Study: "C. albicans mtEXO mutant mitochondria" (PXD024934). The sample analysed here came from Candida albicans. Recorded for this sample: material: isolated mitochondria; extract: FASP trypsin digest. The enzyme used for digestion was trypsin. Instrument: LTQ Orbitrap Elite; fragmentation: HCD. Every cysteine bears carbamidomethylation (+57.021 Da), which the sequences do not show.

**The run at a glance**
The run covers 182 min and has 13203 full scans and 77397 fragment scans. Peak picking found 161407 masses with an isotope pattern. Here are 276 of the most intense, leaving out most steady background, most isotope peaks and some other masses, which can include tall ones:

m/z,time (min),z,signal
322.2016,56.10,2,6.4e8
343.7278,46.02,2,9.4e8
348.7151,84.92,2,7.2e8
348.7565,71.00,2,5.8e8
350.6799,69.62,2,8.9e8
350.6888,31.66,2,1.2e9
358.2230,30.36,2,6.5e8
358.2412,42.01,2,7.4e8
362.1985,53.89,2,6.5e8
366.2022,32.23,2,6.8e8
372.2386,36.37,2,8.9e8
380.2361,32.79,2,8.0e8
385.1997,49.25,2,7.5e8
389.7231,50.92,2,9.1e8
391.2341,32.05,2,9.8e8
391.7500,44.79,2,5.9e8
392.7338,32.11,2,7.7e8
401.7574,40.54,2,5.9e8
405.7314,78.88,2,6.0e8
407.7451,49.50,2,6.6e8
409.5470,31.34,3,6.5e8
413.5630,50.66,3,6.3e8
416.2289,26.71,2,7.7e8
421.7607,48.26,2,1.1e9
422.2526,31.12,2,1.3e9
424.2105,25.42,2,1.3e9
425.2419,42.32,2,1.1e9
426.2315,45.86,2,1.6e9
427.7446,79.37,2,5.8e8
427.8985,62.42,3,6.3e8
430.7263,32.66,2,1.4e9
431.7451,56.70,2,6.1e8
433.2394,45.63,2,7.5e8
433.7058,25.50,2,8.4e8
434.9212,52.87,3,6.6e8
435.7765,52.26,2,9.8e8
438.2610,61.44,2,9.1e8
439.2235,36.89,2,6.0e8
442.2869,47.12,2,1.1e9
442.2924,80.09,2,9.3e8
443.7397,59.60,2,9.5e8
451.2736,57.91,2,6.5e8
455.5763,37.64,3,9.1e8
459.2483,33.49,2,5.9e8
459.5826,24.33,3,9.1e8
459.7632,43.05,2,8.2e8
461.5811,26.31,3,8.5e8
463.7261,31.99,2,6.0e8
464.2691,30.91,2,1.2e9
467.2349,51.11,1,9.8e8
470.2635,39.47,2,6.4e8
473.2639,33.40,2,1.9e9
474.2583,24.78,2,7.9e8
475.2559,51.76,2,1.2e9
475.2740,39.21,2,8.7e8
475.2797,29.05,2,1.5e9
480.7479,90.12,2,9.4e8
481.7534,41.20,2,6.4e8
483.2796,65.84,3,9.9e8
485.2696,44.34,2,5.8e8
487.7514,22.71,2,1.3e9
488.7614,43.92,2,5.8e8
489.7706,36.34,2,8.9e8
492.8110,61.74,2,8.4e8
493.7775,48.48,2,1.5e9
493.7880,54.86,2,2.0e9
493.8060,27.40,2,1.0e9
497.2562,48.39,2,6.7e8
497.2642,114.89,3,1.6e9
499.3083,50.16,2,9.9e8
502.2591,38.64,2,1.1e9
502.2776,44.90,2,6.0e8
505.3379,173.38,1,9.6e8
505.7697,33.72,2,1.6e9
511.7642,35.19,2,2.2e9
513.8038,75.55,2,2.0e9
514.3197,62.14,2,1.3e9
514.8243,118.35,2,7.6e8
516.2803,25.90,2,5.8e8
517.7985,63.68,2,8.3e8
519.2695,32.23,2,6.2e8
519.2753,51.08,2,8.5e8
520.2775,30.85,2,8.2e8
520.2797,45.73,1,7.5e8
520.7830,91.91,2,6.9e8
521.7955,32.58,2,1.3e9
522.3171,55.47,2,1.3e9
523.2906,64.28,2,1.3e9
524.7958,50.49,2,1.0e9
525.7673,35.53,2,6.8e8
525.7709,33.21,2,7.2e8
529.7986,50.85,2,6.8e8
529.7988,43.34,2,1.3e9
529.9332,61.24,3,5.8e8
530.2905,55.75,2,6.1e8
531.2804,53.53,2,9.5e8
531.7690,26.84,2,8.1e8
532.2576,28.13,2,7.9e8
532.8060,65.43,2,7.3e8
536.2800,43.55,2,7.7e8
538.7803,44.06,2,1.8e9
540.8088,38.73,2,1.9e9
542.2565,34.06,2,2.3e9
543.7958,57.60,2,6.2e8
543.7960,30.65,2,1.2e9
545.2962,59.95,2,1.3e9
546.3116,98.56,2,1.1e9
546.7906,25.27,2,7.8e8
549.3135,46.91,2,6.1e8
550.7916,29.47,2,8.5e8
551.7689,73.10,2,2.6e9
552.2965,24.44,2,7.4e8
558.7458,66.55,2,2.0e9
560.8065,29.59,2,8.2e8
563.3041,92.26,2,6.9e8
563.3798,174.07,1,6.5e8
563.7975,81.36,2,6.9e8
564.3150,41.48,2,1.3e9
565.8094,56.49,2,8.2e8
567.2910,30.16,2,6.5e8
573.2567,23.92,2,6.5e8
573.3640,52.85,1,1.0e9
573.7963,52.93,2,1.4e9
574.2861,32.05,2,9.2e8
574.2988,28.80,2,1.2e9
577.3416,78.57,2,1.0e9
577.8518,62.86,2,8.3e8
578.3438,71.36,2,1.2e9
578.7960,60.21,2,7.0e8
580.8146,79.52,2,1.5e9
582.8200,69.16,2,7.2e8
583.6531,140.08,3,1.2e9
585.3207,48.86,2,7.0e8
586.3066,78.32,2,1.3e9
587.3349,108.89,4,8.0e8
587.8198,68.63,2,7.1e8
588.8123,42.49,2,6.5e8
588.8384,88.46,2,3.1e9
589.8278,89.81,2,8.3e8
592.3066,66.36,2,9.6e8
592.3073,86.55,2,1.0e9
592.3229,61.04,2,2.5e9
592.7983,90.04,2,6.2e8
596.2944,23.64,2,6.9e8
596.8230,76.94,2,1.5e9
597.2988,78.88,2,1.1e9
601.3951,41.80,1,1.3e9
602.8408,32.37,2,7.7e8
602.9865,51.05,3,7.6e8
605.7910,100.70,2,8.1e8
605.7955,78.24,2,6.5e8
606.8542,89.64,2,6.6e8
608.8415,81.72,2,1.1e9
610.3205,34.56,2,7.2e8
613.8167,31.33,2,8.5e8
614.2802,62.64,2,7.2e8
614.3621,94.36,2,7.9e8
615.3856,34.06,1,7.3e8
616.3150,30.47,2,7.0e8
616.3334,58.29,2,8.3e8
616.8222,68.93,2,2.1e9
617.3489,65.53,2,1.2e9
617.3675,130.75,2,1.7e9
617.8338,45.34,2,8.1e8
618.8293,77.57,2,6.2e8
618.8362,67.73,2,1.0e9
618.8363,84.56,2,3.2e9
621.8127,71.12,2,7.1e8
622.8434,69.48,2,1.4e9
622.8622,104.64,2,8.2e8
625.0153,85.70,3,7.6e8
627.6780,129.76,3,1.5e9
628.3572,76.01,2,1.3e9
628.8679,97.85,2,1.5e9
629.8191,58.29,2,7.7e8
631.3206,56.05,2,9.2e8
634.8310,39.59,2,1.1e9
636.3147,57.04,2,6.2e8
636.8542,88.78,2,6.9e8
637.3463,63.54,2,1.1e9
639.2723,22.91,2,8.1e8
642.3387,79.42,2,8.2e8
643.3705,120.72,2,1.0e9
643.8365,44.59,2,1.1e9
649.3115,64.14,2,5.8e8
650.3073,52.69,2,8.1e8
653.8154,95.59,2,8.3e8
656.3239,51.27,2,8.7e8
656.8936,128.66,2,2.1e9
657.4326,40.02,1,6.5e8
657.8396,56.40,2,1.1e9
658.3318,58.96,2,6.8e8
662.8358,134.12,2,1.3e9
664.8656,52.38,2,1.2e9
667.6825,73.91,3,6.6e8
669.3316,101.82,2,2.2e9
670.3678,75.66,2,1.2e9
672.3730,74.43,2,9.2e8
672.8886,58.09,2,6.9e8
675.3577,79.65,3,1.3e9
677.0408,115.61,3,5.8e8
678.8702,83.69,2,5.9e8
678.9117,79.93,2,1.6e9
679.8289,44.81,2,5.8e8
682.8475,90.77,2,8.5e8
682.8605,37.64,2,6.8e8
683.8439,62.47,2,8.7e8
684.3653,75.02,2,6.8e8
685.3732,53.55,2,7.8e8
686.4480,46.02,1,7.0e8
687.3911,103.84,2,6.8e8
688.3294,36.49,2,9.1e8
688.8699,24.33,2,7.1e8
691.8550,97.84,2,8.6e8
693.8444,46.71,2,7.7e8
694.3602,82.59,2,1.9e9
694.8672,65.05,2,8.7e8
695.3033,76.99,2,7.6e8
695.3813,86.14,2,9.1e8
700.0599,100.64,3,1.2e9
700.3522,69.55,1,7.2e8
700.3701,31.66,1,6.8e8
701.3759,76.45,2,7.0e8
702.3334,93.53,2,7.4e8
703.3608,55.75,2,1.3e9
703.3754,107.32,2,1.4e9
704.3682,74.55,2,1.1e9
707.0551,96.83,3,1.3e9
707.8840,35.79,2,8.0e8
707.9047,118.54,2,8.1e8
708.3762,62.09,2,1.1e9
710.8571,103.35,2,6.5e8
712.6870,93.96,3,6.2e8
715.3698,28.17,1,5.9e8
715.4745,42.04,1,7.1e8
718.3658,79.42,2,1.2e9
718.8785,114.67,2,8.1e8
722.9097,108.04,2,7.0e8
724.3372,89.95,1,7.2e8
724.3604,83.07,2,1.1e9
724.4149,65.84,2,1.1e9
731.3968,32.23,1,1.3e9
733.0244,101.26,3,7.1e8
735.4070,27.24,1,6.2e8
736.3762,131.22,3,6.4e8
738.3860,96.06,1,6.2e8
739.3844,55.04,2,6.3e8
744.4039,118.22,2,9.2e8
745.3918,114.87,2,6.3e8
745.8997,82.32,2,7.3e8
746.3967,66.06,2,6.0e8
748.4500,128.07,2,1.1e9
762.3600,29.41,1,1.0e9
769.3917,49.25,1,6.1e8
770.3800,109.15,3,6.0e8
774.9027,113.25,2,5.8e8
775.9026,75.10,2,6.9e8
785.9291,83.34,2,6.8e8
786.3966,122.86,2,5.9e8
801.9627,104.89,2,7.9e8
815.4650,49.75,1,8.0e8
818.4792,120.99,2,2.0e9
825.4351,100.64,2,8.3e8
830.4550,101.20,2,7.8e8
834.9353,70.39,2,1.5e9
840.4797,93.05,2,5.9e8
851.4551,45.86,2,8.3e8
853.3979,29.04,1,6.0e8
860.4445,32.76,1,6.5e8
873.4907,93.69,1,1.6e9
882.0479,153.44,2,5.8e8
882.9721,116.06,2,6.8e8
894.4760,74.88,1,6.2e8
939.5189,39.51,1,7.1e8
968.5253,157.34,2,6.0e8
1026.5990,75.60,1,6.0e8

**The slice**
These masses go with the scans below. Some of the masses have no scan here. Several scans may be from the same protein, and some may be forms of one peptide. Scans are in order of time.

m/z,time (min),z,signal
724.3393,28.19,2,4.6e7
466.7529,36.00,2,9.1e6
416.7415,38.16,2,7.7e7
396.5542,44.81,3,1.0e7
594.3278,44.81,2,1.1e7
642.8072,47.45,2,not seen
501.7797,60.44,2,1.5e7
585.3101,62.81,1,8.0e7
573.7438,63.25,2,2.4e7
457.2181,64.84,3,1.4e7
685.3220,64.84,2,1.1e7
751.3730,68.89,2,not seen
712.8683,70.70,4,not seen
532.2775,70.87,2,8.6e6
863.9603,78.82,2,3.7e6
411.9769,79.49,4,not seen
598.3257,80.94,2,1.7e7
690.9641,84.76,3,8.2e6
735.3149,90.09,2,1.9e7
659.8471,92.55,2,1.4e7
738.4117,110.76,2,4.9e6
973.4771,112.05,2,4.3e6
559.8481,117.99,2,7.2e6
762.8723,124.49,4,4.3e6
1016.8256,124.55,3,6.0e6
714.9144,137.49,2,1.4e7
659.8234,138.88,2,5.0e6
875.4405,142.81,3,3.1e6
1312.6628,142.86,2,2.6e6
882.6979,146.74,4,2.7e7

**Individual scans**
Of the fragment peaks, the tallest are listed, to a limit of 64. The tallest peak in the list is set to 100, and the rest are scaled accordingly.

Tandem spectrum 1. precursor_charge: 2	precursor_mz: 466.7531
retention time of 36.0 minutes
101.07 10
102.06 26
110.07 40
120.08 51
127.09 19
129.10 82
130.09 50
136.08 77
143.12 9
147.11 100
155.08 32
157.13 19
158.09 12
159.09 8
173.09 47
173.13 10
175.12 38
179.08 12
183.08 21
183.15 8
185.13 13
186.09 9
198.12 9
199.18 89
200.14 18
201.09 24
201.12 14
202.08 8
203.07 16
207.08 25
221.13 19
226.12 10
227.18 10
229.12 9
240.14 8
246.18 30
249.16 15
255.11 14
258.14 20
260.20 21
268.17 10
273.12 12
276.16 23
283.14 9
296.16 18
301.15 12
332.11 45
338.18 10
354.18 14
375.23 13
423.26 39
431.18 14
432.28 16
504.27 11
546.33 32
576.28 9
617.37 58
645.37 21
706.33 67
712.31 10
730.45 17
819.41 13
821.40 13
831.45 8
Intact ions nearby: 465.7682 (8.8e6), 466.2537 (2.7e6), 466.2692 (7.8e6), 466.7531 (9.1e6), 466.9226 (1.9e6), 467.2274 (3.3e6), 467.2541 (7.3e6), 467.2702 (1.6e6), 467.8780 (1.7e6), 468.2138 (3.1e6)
Assignment: LISDEVEK
Assignment confidence: near certain, 99%
Alternative assignments: -
Source protein: Cytochrome c oxidase-assembly factor COX23, mitochondrial (COX23, Q5A884)
Ions assigned: {"y(1)": 147.11, "y(2)": 276.16, "y(3)": 375.23, "y(4)": 504.27, "y(6)": 706.33, "y(7)": 819.41, "b(2)": 227.18, "y(1)-H2O": 129.10, "y(1)-NH3": 130.09, "y(2)-H2O": 258.14, "a(2)": 199.18, "int(SDE)": 332.11, "int(SDEV)": 431.18, "immonium E": 102.06}

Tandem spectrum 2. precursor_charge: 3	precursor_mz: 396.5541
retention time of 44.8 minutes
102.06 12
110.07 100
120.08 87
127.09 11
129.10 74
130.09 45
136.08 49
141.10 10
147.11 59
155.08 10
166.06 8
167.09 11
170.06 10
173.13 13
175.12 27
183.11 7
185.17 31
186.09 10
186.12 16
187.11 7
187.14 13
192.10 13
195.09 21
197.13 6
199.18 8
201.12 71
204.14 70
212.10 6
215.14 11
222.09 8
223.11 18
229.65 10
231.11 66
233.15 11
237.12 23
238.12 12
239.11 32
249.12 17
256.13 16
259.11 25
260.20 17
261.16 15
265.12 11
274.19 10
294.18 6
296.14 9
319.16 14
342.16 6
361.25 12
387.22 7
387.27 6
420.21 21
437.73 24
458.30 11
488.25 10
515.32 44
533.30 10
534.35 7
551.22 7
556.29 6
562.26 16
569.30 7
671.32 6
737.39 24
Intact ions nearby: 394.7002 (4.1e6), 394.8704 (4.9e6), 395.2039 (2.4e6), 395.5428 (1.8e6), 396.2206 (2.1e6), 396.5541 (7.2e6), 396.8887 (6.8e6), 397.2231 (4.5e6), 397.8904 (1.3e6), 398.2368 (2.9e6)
Assignment: VITHGFITDGK
Assignment confidence: near certain, 99%
Alternative assignments: -
Source protein: isoleucine--tRNA ligase (CAALFM_CR03400WA, A0A1D8PSG5)
Ions assigned: {"y(1)": 147.11, "y(2)": 204.14, "y(3)": 319.16, "y(4)": 420.21, "y(5)": 533.30, "y(7)": 737.39, "y(8)(2+)": 437.73, "y(9)(2+)": 488.25, "y(1)-H2O": 129.10, "y(1)-NH3": 130.09, "y(2)-H2O": 186.12, "y(2)-NH3": 187.11, "a(2)": 185.17, "int(THG)": 296.14, "int(HGF)": 342.16, "immonium H": 110.07, "immonium F": 120.08}

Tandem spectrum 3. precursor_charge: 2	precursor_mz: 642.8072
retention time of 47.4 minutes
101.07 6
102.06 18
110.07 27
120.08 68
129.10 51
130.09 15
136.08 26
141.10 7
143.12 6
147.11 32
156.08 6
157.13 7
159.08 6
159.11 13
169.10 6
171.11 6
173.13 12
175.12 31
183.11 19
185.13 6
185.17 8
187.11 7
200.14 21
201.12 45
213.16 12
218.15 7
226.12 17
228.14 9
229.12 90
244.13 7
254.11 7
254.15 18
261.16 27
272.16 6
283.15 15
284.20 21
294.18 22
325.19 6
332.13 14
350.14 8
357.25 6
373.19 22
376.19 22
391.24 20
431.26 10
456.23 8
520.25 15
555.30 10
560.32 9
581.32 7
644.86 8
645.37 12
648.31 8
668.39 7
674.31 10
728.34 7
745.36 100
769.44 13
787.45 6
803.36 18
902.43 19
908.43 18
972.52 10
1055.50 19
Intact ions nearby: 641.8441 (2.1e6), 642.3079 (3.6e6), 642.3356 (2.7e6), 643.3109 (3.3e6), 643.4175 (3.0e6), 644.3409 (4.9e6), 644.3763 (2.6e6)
Assignment: VEFYPQSGSNR picked at isotope +1
Assignment confidence: near certain, 99%
Alternative assignments: -
Source protein: isoleucine--tRNA ligase (CAALFM_CR03400WA, A0A1D8PSG5)
Ions assigned: {"y(1)": 175.12, "y(5)": 520.25, "y(6)": 648.31, "y(7)": 745.36, "y(7)(2+)": 373.19, "y(9)": 1055.50, "b(2)": 229.12, "b(3)": 376.19, "b(8)": 908.43, "y(7)-NH3": 728.34, "a(2)": 201.12, "int(PQ)": 226.12, "immonium Q": 101.07, "immonium E": 102.06, "immonium F": 120.08, "immonium Y": 136.08}

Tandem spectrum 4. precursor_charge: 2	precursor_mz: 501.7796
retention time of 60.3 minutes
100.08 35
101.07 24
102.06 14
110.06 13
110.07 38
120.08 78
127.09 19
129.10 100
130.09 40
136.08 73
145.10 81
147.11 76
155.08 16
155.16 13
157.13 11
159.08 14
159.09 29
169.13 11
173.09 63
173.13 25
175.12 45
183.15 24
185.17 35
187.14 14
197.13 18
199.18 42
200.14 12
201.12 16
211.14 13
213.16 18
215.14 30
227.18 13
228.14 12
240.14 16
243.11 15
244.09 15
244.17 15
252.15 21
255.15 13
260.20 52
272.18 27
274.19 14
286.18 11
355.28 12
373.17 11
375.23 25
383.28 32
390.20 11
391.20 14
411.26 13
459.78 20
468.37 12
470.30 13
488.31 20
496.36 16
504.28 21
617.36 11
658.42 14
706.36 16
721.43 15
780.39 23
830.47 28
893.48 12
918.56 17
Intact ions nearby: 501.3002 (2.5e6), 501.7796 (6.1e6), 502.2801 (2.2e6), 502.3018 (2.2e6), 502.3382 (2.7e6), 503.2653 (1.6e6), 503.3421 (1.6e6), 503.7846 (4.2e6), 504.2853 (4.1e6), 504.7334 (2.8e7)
Assignment: ATGDAVLDLK
Assignment confidence: near certain, 99%
Alternative assignments: -
Source protein: isoleucine--tRNA ligase (CAALFM_CR03400WA, A0A1D8PSG5)
Ions assigned: {"y(1)": 147.11, "y(2)": 260.20, "y(3)": 375.23, "y(4)": 488.31, "y(6)": 658.42, "y(8)": 830.47, "b(2)": 173.09, "y(1)-H2O": 129.10, "y(1)-NH3": 130.09, "y(4)-H2O": 470.30, "b(2)-H2O": 155.08, "a(2)": 145.10, "int(GDA)": 244.09}

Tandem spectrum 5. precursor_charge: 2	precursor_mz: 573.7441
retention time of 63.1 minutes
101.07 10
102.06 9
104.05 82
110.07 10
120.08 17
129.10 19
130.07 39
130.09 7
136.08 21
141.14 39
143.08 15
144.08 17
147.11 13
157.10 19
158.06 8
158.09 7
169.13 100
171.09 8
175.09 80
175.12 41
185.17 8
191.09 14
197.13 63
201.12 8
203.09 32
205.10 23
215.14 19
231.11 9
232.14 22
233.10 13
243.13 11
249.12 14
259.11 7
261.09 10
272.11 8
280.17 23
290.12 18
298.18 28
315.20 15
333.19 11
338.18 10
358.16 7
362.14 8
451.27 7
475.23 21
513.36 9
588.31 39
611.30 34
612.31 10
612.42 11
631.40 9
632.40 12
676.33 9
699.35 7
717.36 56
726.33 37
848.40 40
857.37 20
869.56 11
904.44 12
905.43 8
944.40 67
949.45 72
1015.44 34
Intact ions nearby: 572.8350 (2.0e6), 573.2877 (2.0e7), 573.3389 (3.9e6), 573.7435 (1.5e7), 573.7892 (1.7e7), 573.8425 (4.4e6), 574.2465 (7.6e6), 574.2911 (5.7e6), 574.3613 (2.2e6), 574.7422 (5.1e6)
Assignment: MASMDCLYR
Assignment confidence: near certain, 99%
Alternative assignments: -
Source protein: Cytochrome c oxidase-assembly factor COX23, mitochondrial (COX23, Q5A884)
Ions assigned: {"y(1)": 175.12, "y(2)": 338.18, "y(3)": 451.27, "y(4)": 611.30, "y(5)": 726.33, "y(6)": 857.37, "y(7)": 944.40, "y(8)": 1015.44, "b(2)": 203.09, "b(3)": 290.12, "y(1)-NH3": 158.09, "b(3)-H2O": 272.11, "a(2)": 175.09, "immonium M": 104.05, "immonium Y": 136.08}
Likely interfering peptide: LEDIDLDTGR, 2+, precursor 573.79. Ions: y(2) 232.14, b(2) 243.13, y(3) 333.19, b(3) 358.16, y(6) 676.33, y(8) 904.44

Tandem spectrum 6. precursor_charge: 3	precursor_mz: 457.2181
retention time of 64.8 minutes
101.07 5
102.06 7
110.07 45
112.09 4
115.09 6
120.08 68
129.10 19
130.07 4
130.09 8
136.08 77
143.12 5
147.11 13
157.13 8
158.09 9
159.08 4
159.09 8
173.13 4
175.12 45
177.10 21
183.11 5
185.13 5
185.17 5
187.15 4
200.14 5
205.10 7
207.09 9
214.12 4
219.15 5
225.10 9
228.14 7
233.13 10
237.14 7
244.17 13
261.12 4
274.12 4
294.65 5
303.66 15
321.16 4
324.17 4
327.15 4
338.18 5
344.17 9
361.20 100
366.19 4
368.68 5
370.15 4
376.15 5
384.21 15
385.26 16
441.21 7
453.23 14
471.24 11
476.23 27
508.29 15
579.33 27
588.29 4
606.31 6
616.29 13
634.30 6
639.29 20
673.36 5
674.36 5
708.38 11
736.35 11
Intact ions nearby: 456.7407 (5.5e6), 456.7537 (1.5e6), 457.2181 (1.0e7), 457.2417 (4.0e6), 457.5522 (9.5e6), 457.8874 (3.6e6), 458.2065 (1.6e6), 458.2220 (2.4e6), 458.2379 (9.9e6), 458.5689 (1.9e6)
Assignment: FVHSYPYDWR
Assignment confidence: near certain, 99%
Alternative assignments: -
Source protein: isoleucine--tRNA ligase (CAALFM_CR03400WA, A0A1D8PSG5)
Ions assigned: {"y(1)": 175.12, "y(2)": 361.20, "y(3)": 476.23, "y(4)": 639.29, "y(5)": 736.35, "y(5)(2+)": 368.68, "b(3)": 384.21, "b(4)": 471.24, "b(5)": 634.30, "y(1)-NH3": 158.09, "y(2)-NH3": 344.17, "b(4)-H2O": 453.23, "b(5)-H2O": 616.29, "a(2)": 219.15, "a(5)": 606.31, "int(HS-H2O)": 207.09, "int(HS)": 225.10, "int(YP-CO)": 233.13, "int(VH)": 237.14, "int(YP)": 261.12, "int(VHS)": 324.17, "int(PYD)": 376.15, "immonium H": 110.07, "immonium R-NH3": 112.09, "immonium F": 120.08, "immonium Y": 136.08, "immonium W": 159.09}

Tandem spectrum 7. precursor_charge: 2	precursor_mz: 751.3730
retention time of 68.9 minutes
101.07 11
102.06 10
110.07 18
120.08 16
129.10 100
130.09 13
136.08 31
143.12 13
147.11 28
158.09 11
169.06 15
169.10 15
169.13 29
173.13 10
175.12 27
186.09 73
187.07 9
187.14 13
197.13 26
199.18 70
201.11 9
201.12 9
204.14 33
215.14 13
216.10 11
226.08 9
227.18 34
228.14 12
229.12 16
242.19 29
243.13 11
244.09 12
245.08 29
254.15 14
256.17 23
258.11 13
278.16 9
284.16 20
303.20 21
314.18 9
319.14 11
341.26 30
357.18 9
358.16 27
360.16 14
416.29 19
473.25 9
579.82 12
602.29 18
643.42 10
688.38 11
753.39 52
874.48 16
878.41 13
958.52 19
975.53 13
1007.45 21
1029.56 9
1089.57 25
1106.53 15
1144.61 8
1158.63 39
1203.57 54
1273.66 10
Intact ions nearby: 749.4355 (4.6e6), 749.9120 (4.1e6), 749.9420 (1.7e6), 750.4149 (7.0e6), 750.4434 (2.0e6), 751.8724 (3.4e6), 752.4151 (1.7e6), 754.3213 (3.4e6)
Assignment: ANIPVEEENISMR
Assignment confidence: near certain, 99%
Alternative assignments: -
Source protein: E3 ubiquitin-protein ligase listerin (CAALFM_C604060WA, A0A1D8PQB0)
Ions assigned: {"y(1)": 175.12, "y(7)": 878.41, "y(8)": 1007.45, "y(9)": 1106.53, "y(10)": 1203.57, "y(10)(2+)": 602.29, "b(2)": 186.09, "b(2)-NH3": 169.06, "a(2)": 158.09, "int(ENI)": 357.18, "int(VEE)": 358.16, "immonium E": 102.06}
Likely interfering peptide: IIENAGEEGAVIVGK, 2+, precursor 749.91. Ions: y(1) 147.11, y(2) 204.14, b(2) 227.18, y(3) 303.20, y(4) 416.29, y(7) 643.42, y(10) 958.52, y(11) 1029.56

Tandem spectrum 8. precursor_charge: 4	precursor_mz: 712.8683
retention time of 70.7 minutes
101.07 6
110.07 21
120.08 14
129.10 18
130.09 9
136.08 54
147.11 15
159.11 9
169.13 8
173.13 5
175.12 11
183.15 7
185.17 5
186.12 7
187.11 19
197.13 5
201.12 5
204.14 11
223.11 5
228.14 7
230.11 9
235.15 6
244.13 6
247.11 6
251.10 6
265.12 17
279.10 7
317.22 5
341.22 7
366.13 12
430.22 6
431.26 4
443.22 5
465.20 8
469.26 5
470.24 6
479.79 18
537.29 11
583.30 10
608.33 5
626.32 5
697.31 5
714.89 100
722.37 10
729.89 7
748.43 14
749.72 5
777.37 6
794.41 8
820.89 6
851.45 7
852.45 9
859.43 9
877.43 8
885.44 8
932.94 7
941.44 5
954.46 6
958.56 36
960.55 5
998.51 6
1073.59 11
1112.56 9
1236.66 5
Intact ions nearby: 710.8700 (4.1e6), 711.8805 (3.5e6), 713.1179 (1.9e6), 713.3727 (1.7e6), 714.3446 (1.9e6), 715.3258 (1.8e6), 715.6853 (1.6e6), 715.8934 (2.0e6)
Assignment: EYPVLHGDHVIETAGTGLVHNAPAHGR picked at isotope +1
Assignment confidence: very likely, 90%
Alternative assignments: -
Source protein: isoleucine--tRNA ligase (CAALFM_CR03400WA, A0A1D8PSG5)
Ions assigned: {"y(1)": 175.12, "y(5)": 537.29, "y(6)": 608.33, "y(7)": 722.37, "y(8)": 859.43, "y(8)(2+)": 430.22, "y(15)(2+)": 729.89, "y(16)(2+)": 794.41, "y(25)(3+)": 852.45, "a(2)": 265.12, "int(TAG)": 230.11, "immonium H": 110.07, "immonium Y": 136.08}

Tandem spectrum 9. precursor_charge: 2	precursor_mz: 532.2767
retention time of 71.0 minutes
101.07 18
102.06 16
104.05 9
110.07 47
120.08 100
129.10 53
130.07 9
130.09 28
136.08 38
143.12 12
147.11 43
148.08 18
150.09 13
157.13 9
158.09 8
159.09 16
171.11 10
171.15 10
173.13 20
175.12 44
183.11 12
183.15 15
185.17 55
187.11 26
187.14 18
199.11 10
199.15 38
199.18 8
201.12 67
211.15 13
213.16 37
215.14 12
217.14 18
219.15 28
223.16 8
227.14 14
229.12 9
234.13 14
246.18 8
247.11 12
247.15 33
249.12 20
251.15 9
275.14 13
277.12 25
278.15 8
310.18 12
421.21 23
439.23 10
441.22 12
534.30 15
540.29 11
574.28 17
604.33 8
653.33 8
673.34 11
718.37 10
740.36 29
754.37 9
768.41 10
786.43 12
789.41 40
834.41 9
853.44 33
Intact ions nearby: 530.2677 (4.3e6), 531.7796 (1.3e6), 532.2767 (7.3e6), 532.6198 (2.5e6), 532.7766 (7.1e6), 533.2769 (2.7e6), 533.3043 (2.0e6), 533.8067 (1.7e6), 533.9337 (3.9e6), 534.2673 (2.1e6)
Assignment: FELVFHDR picked at isotope +1
Assignment confidence: toss-up, 60%
Alternative assignments: -
Source protein: isoleucine--tRNA ligase (CAALFM_CR03400WA, A0A1D8PSG5), if the peptide is right
Ions assigned: {"y(1)": 175.12, "y(4)": 574.28, "y(5)": 673.34, "y(6)": 786.43, "b(2)": 277.12, "y(1)-NH3": 158.09, "a(2)": 249.12, "immonium E": 102.06, "immonium H": 110.07, "immonium F": 120.08}

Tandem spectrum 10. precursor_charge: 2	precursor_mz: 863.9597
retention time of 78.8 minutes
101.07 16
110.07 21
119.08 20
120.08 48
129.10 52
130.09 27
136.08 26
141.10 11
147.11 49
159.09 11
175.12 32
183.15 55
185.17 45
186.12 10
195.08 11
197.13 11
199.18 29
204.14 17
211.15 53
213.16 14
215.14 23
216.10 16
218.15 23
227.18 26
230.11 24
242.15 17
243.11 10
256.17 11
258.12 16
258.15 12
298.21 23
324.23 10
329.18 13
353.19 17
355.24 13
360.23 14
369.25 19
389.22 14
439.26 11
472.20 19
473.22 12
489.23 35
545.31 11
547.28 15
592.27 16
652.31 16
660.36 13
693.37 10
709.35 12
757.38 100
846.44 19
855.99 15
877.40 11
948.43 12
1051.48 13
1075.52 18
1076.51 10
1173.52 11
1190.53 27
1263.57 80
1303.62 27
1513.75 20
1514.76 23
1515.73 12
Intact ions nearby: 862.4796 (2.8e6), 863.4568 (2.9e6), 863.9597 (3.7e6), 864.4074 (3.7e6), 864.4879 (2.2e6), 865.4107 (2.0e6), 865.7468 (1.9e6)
Assignment: LVPLLDNDEDRDIAK picked at isotope +1
Assignment confidence: very likely, 90%
Alternative assignments: -
Source protein: Interferon-related developmental regulator N-terminal domain-containing protein (CAALFM_C106660WA, A0A1D8PDV1)
Ions assigned: {"y(1)": 147.11, "y(2)": 218.15, "y(7)": 846.44, "y(10)": 1190.53, "y(11)": 1303.62, "y(11)(2+)": 652.31, "y(13)": 1513.75, "y(13)(2+)": 757.38, "b(2)": 213.16, "y(1)-H2O": 129.10, "y(1)-NH3": 130.09, "a(2)": 185.17, "int(PLL)": 324.23, "int(PLLD)": 439.26, "y(13) 13C": 1514.76}

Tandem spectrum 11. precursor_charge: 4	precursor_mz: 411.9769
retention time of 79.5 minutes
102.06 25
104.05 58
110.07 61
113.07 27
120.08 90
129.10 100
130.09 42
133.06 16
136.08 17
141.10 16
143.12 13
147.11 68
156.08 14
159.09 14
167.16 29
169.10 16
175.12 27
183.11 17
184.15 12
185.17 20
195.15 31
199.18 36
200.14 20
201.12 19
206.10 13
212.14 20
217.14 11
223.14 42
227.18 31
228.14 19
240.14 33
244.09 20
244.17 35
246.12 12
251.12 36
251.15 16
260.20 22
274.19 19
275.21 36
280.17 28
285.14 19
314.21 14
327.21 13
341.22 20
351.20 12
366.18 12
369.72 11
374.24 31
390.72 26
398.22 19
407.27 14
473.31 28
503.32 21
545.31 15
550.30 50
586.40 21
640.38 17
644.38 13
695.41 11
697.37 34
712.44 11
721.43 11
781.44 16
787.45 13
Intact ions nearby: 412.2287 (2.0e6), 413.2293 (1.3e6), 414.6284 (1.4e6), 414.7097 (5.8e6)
Assignment: ILNESGMLFHLDKK
Assignment confidence: near certain, 99%
Alternative assignments: -
Source protein: isoleucine--tRNA ligase (CAALFM_CR03400WA, A0A1D8PSG5)
Ions assigned: {"y(1)": 147.11, "y(2)": 275.21, "y(4)": 503.32, "y(5)": 640.38, "y(6)": 787.45, "b(2)": 227.18, "b(3)": 341.22, "y(1)-H2O": 129.10, "y(1)-NH3": 130.09, "a(2)": 199.18, "int(HLD)": 366.18, "int(LFH)": 398.22, "immonium E": 102.06, "immonium M": 104.05, "immonium H": 110.07, "immonium F": 120.08}

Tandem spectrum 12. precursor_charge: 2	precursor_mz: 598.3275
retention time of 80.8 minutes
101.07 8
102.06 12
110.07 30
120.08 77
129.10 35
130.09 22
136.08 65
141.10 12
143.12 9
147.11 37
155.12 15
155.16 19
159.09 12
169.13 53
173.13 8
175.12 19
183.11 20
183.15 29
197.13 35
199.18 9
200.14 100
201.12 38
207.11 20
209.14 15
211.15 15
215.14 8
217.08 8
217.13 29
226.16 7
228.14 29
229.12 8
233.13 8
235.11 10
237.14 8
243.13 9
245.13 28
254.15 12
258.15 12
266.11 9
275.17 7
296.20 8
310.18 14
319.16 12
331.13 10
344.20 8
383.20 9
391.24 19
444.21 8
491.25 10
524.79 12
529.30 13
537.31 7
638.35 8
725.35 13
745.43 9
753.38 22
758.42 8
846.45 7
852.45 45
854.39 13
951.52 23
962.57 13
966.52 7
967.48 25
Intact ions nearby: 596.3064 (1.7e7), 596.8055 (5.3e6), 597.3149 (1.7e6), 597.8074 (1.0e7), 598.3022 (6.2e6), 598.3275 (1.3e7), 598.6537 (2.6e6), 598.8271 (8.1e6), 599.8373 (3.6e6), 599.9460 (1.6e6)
Assignment: FPVVSENLYK
Assignment confidence: near certain, 99%
Alternative assignments: -
Source protein: isoleucine--tRNA ligase (CAALFM_CR03400WA, A0A1D8PSG5)
Ions assigned: {"y(1)": 147.11, "y(2)": 310.18, "y(4)": 537.31, "y(6)": 753.38, "y(7)": 852.45, "y(8)": 951.52, "y(9)(2+)": 524.79, "b(2)": 245.13, "b(3)": 344.20, "y(1)-H2O": 129.10, "y(1)-NH3": 130.09, "a(2)": 217.13, "int(PVV)": 296.20, "int(SEN)": 331.13, "int(SENL)": 444.21, "immonium E": 102.06, "immonium F": 120.08, "immonium Y": 136.08}
Likely interfering peptide: NILESFSEQK, 2+, precursor 597.80. Ions: b(2) 228.14, y(2) 275.17, y(4) 491.25, y(6) 725.35, y(7) 854.39, y(8) 967.48

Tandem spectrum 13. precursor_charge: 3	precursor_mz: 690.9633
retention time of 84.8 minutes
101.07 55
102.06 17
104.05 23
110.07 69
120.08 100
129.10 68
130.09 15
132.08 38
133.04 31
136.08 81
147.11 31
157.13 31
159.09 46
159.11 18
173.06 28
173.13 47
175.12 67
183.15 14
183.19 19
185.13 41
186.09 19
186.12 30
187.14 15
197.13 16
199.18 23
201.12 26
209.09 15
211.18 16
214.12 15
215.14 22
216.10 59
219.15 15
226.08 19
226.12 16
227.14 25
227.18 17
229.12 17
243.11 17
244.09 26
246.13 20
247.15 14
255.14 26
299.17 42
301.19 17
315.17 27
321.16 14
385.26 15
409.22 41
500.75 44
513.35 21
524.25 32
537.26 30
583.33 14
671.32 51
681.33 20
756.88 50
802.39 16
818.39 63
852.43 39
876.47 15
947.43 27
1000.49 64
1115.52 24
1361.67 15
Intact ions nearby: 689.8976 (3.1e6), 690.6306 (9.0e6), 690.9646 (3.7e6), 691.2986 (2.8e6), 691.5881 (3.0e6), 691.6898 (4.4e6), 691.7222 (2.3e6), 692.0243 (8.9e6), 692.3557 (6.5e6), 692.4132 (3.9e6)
Assignment: NQDDKYACQEFFDAYR picked at isotope +1
Assignment confidence: very likely, 90%
Alternative assignments: -
Source protein: Cytochrome c oxidase-assembly factor COX23, mitochondrial (COX23, Q5A884)
Ions assigned: {"y(1)": 175.12, "y(3)": 409.22, "y(4)": 524.25, "y(5)": 671.32, "y(6)": 818.39, "y(7)": 947.43, "b(2)": 243.11, "y(2)-NH3": 321.16, "b(2)-NH3": 226.08, "immonium Q": 101.07, "immonium E": 102.06, "immonium F": 120.08, "immonium C(cam)": 133.04, "immonium Y": 136.08}

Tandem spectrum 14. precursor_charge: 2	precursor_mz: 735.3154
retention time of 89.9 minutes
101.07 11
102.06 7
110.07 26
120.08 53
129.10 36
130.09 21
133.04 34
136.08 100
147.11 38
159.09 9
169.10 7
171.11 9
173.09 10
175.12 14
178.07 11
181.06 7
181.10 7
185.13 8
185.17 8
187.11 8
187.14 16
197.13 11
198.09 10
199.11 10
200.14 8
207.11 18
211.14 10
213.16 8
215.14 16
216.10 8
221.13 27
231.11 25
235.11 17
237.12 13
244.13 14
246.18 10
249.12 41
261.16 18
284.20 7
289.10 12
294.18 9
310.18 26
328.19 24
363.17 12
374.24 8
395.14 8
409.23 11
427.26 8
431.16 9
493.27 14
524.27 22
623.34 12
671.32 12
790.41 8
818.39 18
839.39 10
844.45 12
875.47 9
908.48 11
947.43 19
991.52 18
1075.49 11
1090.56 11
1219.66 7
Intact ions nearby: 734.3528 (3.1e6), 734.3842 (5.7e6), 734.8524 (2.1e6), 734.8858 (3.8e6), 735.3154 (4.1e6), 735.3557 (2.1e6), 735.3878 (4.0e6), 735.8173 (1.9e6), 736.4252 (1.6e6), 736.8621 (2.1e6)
Assignment: YACQEFFDAYR
Assignment confidence: near certain, 99%
Alternative assignments: -
Source protein: Cytochrome c oxidase-assembly factor COX23, mitochondrial (COX23, Q5A884)
Ions assigned: {"y(1)": 175.12, "y(3)": 409.23, "y(5)": 671.32, "y(6)": 818.39, "y(7)": 947.43, "y(8)": 1075.49, "b(2)": 235.11, "b(3)": 395.14, "a(2)": 207.11, "immonium Q": 101.07, "immonium E": 102.06, "immonium F": 120.08, "immonium C(cam)": 133.04, "immonium Y": 136.08}

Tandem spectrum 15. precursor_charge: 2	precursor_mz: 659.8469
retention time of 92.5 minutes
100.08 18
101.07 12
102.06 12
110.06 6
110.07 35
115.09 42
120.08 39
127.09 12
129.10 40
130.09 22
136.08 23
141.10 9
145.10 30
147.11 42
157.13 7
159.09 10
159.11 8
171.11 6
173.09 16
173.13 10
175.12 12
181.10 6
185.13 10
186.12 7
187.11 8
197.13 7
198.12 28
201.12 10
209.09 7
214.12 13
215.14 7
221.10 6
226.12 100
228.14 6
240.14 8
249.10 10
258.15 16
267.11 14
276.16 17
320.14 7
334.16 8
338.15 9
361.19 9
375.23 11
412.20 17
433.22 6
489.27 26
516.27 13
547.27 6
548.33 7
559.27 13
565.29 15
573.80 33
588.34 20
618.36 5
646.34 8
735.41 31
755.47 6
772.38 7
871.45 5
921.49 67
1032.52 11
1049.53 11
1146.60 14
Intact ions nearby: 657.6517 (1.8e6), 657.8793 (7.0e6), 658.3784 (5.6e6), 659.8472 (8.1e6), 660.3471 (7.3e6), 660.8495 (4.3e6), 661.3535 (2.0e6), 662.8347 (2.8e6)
Assignment: ATPQWFVNVEK
Assignment confidence: near certain, 99%
Alternative assignments: -
Source protein: isoleucine--tRNA ligase (CAALFM_CR03400WA, A0A1D8PSG5)
Ions assigned: {"y(1)": 147.11, "y(2)": 276.16, "y(3)": 375.23, "y(4)": 489.27, "y(5)": 588.34, "y(6)": 735.41, "y(7)": 921.49, "y(9)": 1146.60, "y(9)(2+)": 573.80, "b(2)": 173.09, "y(1)-H2O": 129.10, "y(1)-NH3": 130.09, "y(2)-H2O": 258.15, "y(8)-NH3": 1032.52, "y(8)-H2O(2+)": 516.27, "y(9)-NH3(2+)": 565.29, "a(2)": 145.10, "int(VN-CO)": 186.12, "int(PQ-CO)": 198.12, "int(VN)": 214.12, "int(PQ)": 226.12, "int(WF)": 334.16, "int(FVN)": 361.19, "int(PQW)": 412.20, "int(WFV)": 433.22, "int(WFVN)": 547.27, "int(PQWF)": 559.27, "int(PQWFVN)": 772.38, "immonium Q": 101.07, "immonium E": 102.06, "immonium F": 120.08, "immonium W": 159.09}

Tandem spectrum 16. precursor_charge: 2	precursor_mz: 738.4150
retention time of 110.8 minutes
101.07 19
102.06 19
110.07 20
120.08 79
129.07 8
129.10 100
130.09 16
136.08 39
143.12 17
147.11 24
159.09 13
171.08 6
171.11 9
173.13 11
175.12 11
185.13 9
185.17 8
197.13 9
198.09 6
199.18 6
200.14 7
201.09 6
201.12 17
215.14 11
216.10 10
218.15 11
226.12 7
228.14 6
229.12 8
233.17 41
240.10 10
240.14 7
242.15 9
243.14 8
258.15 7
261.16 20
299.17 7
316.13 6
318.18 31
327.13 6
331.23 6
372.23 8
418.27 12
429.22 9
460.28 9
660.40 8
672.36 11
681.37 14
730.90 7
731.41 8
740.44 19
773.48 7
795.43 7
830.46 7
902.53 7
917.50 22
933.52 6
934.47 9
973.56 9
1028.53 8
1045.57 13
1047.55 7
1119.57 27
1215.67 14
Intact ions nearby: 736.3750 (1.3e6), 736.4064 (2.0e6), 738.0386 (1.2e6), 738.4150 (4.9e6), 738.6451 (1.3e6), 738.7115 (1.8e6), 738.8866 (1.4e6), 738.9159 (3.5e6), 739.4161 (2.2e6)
Assignment: LFGLQSQEIELAK
Assignment confidence: near certain, 99%
Alternative assignments: -
Source protein: Interferon-related developmental regulator N-terminal domain-containing protein (CAALFM_C106660WA, A0A1D8PDV1)
Ions assigned: {"y(1)": 147.11, "y(2)": 218.15, "y(3)": 331.23, "y(4)": 460.28, "y(8)": 917.50, "y(11)": 1215.67, "b(2)": 261.16, "b(3)": 318.18, "y(1)-H2O": 129.10, "y(1)-NH3": 130.09, "y(2)-H2O": 200.14, "y(2)-NH3": 201.12, "y(9)-NH3": 1028.53, "a(2)": 233.17, "int(GLQ)": 299.17, "immonium Q": 101.07, "immonium E": 102.06, "immonium F": 120.08}

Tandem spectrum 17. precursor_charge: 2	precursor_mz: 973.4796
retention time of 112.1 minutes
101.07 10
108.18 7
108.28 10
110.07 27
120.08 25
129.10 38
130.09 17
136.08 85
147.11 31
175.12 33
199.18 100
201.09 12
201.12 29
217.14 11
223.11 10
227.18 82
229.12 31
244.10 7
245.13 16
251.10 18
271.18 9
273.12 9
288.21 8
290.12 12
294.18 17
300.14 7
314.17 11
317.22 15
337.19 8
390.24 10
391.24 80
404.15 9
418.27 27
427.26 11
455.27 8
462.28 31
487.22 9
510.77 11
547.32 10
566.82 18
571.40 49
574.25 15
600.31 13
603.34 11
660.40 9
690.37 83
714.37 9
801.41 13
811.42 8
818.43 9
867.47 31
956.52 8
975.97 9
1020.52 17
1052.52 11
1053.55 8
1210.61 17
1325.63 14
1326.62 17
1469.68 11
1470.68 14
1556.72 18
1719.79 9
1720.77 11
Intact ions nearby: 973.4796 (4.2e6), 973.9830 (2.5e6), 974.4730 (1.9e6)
Assignment: IIYSGSN(+0.98)GTSFQPMAPFK
Assignment confidence: near certain, 99%
Alternative assignments: -
Source protein: isoleucine--tRNA ligase (CAALFM_CR03400WA, A0A1D8PSG5)
Ions assigned: {"y(1)": 147.11, "y(2)": 294.18, "y(3)": 391.24, "y(4)": 462.28, "y(6)": 690.37, "y(7)": 818.43, "y(9)": 1052.52, "y(11)": 1210.61, "y(12)": 1325.63, "y(14)": 1469.68, "y(15)": 1556.72, "y(16)": 1719.79, "b(2)": 227.18, "b(3)": 390.24, "y(1)-H2O": 129.10, "y(1)-NH3": 130.09, "y(7)-NH3": 801.41, "a(2)": 199.18, "int(PF-CO)": 217.14, "int(YS-CO)": 223.11, "int(PF)": 245.13, "int(YS)": 251.10, "int(PMA)": 300.14, "immonium Q": 101.07, "immonium F": 120.08, "immonium Y": 136.08, "y(14) 13C": 1470.68}

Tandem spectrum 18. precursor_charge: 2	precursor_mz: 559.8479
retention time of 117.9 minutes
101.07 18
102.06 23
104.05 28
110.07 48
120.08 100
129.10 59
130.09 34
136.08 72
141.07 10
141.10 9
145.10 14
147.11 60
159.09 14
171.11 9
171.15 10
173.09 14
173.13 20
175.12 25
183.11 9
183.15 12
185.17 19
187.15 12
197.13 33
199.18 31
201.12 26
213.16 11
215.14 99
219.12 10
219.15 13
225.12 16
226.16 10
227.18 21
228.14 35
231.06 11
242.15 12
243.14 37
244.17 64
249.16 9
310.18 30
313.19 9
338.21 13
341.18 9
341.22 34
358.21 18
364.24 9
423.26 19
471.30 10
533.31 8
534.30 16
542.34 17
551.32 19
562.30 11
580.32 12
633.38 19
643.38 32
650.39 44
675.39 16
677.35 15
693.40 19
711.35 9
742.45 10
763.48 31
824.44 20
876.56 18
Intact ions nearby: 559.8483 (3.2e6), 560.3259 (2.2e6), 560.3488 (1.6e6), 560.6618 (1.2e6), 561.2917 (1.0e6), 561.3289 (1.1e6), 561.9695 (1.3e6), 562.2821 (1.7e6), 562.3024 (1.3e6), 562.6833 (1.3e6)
Assignment: ELLLVQLYK
Assignment confidence: near certain, 99%
Alternative assignments: -
Source protein: Interferon-related developmental regulator N-terminal domain-containing protein (CAALFM_C106660WA, A0A1D8PDV1)
Ions assigned: {"y(1)": 147.11, "y(2)": 310.18, "y(3)": 423.26, "y(4)": 551.32, "y(5)": 650.39, "y(6)": 763.48, "y(7)": 876.56, "b(2)": 243.14, "y(1)-H2O": 129.10, "y(1)-NH3": 130.09, "y(4)-H2O": 533.31, "y(4)-NH3": 534.30, "b(2)-H2O": 225.12, "b(3)-H2O": 338.21, "a(1)": 102.06, "a(2)": 215.14, "int(LVQ)": 341.22, "immonium Q": 101.07, "immonium Y": 136.08}
Likely interfering peptide: LLHESLMLVTALNPK, 3+, precursor 560.33. Ions: b(2) 227.18, y(2) 244.17, y(3) 358.21, b(3) 364.24, y(4) 471.30, y(5) 542.34, y(6) 643.38, b(6) 693.40, y(7) 742.45, b(7) 824.44

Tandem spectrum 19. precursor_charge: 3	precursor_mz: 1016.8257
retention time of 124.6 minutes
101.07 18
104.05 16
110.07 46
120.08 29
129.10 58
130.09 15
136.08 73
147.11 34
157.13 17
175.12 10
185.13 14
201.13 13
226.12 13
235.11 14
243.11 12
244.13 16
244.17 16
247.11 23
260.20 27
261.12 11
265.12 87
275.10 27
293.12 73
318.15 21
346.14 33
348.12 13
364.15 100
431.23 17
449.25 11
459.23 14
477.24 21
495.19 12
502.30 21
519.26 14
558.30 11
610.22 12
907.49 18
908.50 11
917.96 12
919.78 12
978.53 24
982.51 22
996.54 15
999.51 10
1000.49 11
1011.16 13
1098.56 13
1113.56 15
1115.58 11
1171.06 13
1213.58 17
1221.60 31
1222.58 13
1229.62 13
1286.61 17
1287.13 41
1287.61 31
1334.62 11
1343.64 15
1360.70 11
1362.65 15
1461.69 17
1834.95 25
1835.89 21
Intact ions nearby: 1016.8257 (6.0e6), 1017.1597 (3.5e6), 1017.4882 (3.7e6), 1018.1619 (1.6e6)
Assignment: EYAIMTDFDKPYITMNHAYEINQLK
Assignment confidence: near certain, 99%
Alternative assignments: -
Source protein: isoleucine--tRNA ligase (CAALFM_CR03400WA, A0A1D8PSG5)
Ions assigned: {"y(1)": 147.11, "y(2)": 260.20, "y(4)": 502.30, "y(7)": 907.49, "y(8)": 978.53, "y(9)": 1115.58, "y(9)(2+)": 558.30, "y(10)": 1229.62, "y(12)": 1461.69, "y(15)": 1834.95, "y(15)(2+)": 917.96, "y(21)(2+)": 1286.61, "b(2)": 293.12, "b(3)": 364.15, "b(4)": 477.24, "y(1)-H2O": 129.10, "y(1)-NH3": 130.09, "y(9)-NH3": 1098.56, "y(11)-NH3": 1343.64, "y(22)-NH3(2+)": 1334.62, "b(2)-H2O": 275.10, "b(3)-H2O": 346.14, "b(4)-H2O": 459.23, "a(2)": 265.12, "parent-NH3(3+)": 1011.16, "int(AI-CO)": 157.13, "int(AI)": 185.13, "int(YA)": 235.11, "int(NQ)": 243.11, "int(DK)": 244.13, "int(PY)": 261.12, "int(MTD)": 348.12, "int(MTDF)": 495.19, "immonium Q": 101.07, "immonium M": 104.05, "immonium H": 110.07, "immonium F": 120.08, "immonium Y": 136.08}

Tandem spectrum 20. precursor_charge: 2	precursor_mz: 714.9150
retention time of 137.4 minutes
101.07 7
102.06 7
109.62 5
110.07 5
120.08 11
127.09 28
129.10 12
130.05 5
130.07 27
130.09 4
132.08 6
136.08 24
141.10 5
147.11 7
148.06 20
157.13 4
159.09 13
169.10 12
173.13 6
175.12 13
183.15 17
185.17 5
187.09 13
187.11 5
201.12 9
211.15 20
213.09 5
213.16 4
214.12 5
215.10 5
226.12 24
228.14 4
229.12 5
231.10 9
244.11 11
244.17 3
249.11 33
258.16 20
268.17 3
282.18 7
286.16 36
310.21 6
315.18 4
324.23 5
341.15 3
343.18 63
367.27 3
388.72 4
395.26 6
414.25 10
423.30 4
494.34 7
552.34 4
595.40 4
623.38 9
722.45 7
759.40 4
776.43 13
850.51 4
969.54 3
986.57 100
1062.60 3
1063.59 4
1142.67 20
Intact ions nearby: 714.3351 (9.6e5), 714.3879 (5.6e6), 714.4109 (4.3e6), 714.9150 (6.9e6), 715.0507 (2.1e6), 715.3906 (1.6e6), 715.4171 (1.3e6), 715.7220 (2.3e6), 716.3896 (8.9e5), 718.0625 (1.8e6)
Assignment: VWGVPLPIVYER picked at isotope +1
Assignment confidence: toss-up, 55%
Alternative assignments: -
Source protein: isoleucine--tRNA ligase (CAALFM_CR03400WA, A0A1D8PSG5), if the peptide is right
Ions assigned: {"y(1)": 175.12, "y(6)": 776.43, "y(6)(2+)": 388.72, "y(8)": 986.57, "y(10)": 1142.67, "b(2)": 286.16, "b(3)": 343.18, "y(6)-NH3": 759.40, "y(8)-NH3": 969.54, "a(2)": 258.16, "a(3)": 315.18, "int(PL-CO)": 183.15, "int(IV-CO)": 185.17, "int(PL)": 211.15, "int(IV)": 213.16, "int(WG)": 244.11, "int(VPL)": 310.21, "int(LPI)": 324.23, "int(LPIV)": 423.30, "immonium E": 102.06, "immonium Y": 136.08, "immonium W": 159.09}

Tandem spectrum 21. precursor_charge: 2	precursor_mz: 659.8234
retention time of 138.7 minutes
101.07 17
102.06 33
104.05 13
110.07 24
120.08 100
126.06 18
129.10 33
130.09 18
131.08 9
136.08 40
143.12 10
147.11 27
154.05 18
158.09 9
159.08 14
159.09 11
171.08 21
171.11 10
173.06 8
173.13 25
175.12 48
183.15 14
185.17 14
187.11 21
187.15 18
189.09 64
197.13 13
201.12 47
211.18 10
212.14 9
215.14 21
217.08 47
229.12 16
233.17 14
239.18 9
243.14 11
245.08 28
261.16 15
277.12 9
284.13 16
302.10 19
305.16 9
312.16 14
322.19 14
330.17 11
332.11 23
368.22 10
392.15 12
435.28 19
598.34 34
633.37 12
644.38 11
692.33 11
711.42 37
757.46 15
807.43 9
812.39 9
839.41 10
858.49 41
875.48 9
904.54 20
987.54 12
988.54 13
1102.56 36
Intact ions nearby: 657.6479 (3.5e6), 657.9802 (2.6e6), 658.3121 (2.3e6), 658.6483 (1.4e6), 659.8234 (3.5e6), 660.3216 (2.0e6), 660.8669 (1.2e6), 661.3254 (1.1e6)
Assignment: SEDEFLYLFR
Assignment confidence: near certain, 99%
Alternative assignments: -
Source protein: Interferon-related developmental regulator N-terminal domain-containing protein (CAALFM_C106660WA, A0A1D8PDV1)
Ions assigned: {"y(1)": 175.12, "y(2)": 322.19, "y(3)": 435.28, "y(4)": 598.34, "y(5)": 711.42, "y(6)": 858.49, "y(7)": 987.54, "y(8)": 1102.56, "b(2)": 217.08, "b(3)": 332.11, "y(1)-NH3": 158.09, "y(2)-NH3": 305.16, "a(2)": 189.09, "int(FL-CO)": 233.17, "int(ED)": 245.08, "int(FL)": 261.16, "int(EF)": 277.12, "int(DEF)": 392.15, "immonium E": 102.06, "immonium F": 120.08, "immonium Y": 136.08, "y(7) 13C": 988.54}

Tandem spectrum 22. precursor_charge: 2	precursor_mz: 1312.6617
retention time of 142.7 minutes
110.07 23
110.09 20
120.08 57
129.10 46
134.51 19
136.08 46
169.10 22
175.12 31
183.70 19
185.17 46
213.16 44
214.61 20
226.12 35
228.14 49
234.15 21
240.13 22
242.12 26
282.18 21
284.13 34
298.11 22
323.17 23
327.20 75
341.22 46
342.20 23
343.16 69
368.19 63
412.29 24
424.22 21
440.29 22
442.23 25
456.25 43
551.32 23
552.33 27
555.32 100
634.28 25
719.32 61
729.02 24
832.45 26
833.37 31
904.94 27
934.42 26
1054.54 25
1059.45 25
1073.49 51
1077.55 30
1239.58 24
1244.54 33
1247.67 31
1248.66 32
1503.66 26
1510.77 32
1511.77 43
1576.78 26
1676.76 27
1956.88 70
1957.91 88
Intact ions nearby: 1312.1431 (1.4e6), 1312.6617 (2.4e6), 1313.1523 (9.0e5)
Assignment: IVNIDIPGSVLTGTFYTNPASDDSK
Assignment confidence: very likely, 90%
Alternative assignments: -
Source protein: isoleucine--tRNA ligase (CAALFM_CR03400WA, A0A1D8PSG5)
Ions assigned: {"y(2)": 234.15, "y(7)": 719.32, "y(8)": 833.37, "y(9)": 934.42, "y(11)": 1244.54, "y(14)": 1503.66, "b(2)": 213.16, "b(3)": 327.20, "b(4)": 440.29, "b(5)": 555.32, "y(1)-H2O": 129.10, "a(2)": 185.17, "a(4)": 412.29, "int(PGS)": 242.12, "int(IDI)": 342.20, "int(NID)": 343.16, "int(VNID)": 442.23, "int(NIDI)": 456.25, "immonium F": 120.08, "immonium Y": 136.08}

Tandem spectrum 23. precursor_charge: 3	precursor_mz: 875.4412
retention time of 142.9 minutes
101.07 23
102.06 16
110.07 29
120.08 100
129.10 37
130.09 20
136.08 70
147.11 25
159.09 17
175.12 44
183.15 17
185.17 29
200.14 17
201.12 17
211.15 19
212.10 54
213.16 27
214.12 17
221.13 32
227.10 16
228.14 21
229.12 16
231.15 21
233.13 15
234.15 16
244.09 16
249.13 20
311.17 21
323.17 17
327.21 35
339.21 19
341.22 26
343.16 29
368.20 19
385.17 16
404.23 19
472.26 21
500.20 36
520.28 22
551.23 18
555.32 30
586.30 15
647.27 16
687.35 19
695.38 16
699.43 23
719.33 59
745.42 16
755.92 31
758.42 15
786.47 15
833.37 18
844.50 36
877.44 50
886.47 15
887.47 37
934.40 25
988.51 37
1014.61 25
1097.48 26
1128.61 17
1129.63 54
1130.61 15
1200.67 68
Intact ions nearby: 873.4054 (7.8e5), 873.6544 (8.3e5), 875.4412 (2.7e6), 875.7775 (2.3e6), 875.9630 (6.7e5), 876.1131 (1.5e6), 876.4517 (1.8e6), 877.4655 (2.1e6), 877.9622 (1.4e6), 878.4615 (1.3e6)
The same neutral mass as scan 22, in a different charge state and at about the same time. Recurring here: scan 22's b(2), b(3), b(5), y(2), y(7) and y(8).
Assignment: IVNIDIPGSVLTGTFYTNPASDDSK
Assignment confidence: very likely, 90%
Alternative assignments: -
Source protein: isoleucine--tRNA ligase (CAALFM_CR03400WA, A0A1D8PSG5)
Ions assigned: {"y(1)": 147.11, "y(2)": 234.15, "y(5)": 551.23, "y(7)": 719.33, "y(8)": 833.37, "y(10)": 1097.48, "b(2)": 213.16, "b(3)": 327.21, "b(5)": 555.32, "y(1)-H2O": 129.10, "y(1)-NH3": 130.09, "a(2)": 185.17, "int(NID)": 343.16, "immonium F": 120.08, "immonium Y": 136.08}

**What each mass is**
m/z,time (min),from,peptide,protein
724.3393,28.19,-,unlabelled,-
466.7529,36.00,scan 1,LISDEVEK,COX23
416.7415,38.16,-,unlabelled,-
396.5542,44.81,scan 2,VITHGFITDGK,isoleucine--tRNA ligase (A0A1D8PSG5)
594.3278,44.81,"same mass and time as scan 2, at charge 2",VITHGFITDGK,isoleucine--tRNA ligase (A0A1D8PSG5)
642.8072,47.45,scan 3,VEFYPQSGSNR picked at isotope +1,isoleucine--tRNA ligase (A0A1D8PSG5)
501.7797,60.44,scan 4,ATGDAVLDLK,isoleucine--tRNA ligase (A0A1D8PSG5)
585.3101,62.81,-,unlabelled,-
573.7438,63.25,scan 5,MASMDCLYR,COX23
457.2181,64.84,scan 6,FVHSYPYDWR,isoleucine--tRNA ligase (A0A1D8PSG5)
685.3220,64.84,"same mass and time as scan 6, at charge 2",FVHSYPYDWR,isoleucine--tRNA ligase (A0A1D8PSG5)
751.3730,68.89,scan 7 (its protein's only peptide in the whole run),ANIPVEEENISMR,E3 ubiquitin-protein ligase listerin (A0A1D8PQB0) (rests on one peptide)
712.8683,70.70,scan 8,EYPVLHGDHVIETAGTGLVHNAPAHGR picked at isotope +1,isoleucine--tRNA ligase (A0A1D8PSG5)
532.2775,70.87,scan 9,FELVFHDR picked at isotope +1 (uncertain),"isoleucine--tRNA ligase (A0A1D8PSG5), if the peptide is right"
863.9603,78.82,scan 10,LVPLLDNDEDRDIAK picked at isotope +1,Interferon-related developmental regulator N-terminal domain-containing protein (A0A1D8PDV1)
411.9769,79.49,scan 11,ILNESGMLFHLDKK,isoleucine--tRNA ligase (A0A1D8PSG5)
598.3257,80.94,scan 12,FPVVSENLYK,isoleucine--tRNA ligase (A0A1D8PSG5)
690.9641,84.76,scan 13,NQDDKYACQEFFDAYR picked at isotope +1,COX23
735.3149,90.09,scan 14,YACQEFFDAYR,COX23
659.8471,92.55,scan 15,ATPQWFVNVEK,isoleucine--tRNA ligase (A0A1D8PSG5)
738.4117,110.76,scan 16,LFGLQSQEIELAK,Interferon-related developmental regulator N-terminal domain-containing protein (A0A1D8PDV1)
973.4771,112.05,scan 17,IIYSGSN(+0.98)GTSFQPMAPFK,isoleucine--tRNA ligase (A0A1D8PSG5)
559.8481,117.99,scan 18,ELLLVQLYK,Interferon-related developmental regulator N-terminal domain-containing protein (A0A1D8PDV1)
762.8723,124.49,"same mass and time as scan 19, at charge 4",EYAIMTDFDKPYITMNHAYEINQLK,isoleucine--tRNA ligase (A0A1D8PSG5)
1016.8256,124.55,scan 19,EYAIMTDFDKPYITMNHAYEINQLK,isoleucine--tRNA ligase (A0A1D8PSG5)
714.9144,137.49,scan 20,VWGVPLPIVYER picked at isotope +1 (uncertain),"isoleucine--tRNA ligase (A0A1D8PSG5), if the peptide is right"
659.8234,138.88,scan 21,SEDEFLYLFR,Interferon-related developmental regulator N-terminal domain-containing protein (A0A1D8PDV1)
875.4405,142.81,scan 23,IVNIDIPGSVLTGTFYTNPASDDSK,isoleucine--tRNA ligase (A0A1D8PSG5)
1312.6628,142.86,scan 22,IVNIDIPGSVLTGTFYTNPASDDSK,isoleucine--tRNA ligase (A0A1D8PSG5)
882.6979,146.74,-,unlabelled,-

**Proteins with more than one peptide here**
- Scans 1, 5, 13 and 14: 4 peptides of Cytochrome c oxidase-assembly factor COX23, mitochondrial (COX23, Q5A884). These scans cover residues 37-44 and 92-116 of its 139 residues.
- Scans 2, 3, 4, 6, 8, 11, 12, 15, 17, 19, 22 and 23: 11 peptides of isoleucine--tRNA ligase (CAALFM_CR03400WA, A0A1D8PSG5). These scans cover residues 159-183, 231-240, 309-360, 412-435, 444-454, 466-476, 506-515, 609-626 and 628-638 of its 973 residues. Scans 9 and 20 may belong here too.
- Scans 10, 16, 18 and 21: 4 peptides of Interferon-related developmental regulator N-terminal domain-containing protein (CAALFM_C106660WA, A0A1D8PDV1). These scans cover residues 60-72, 120-128, 168-177 and 333-347 of its 566 residues.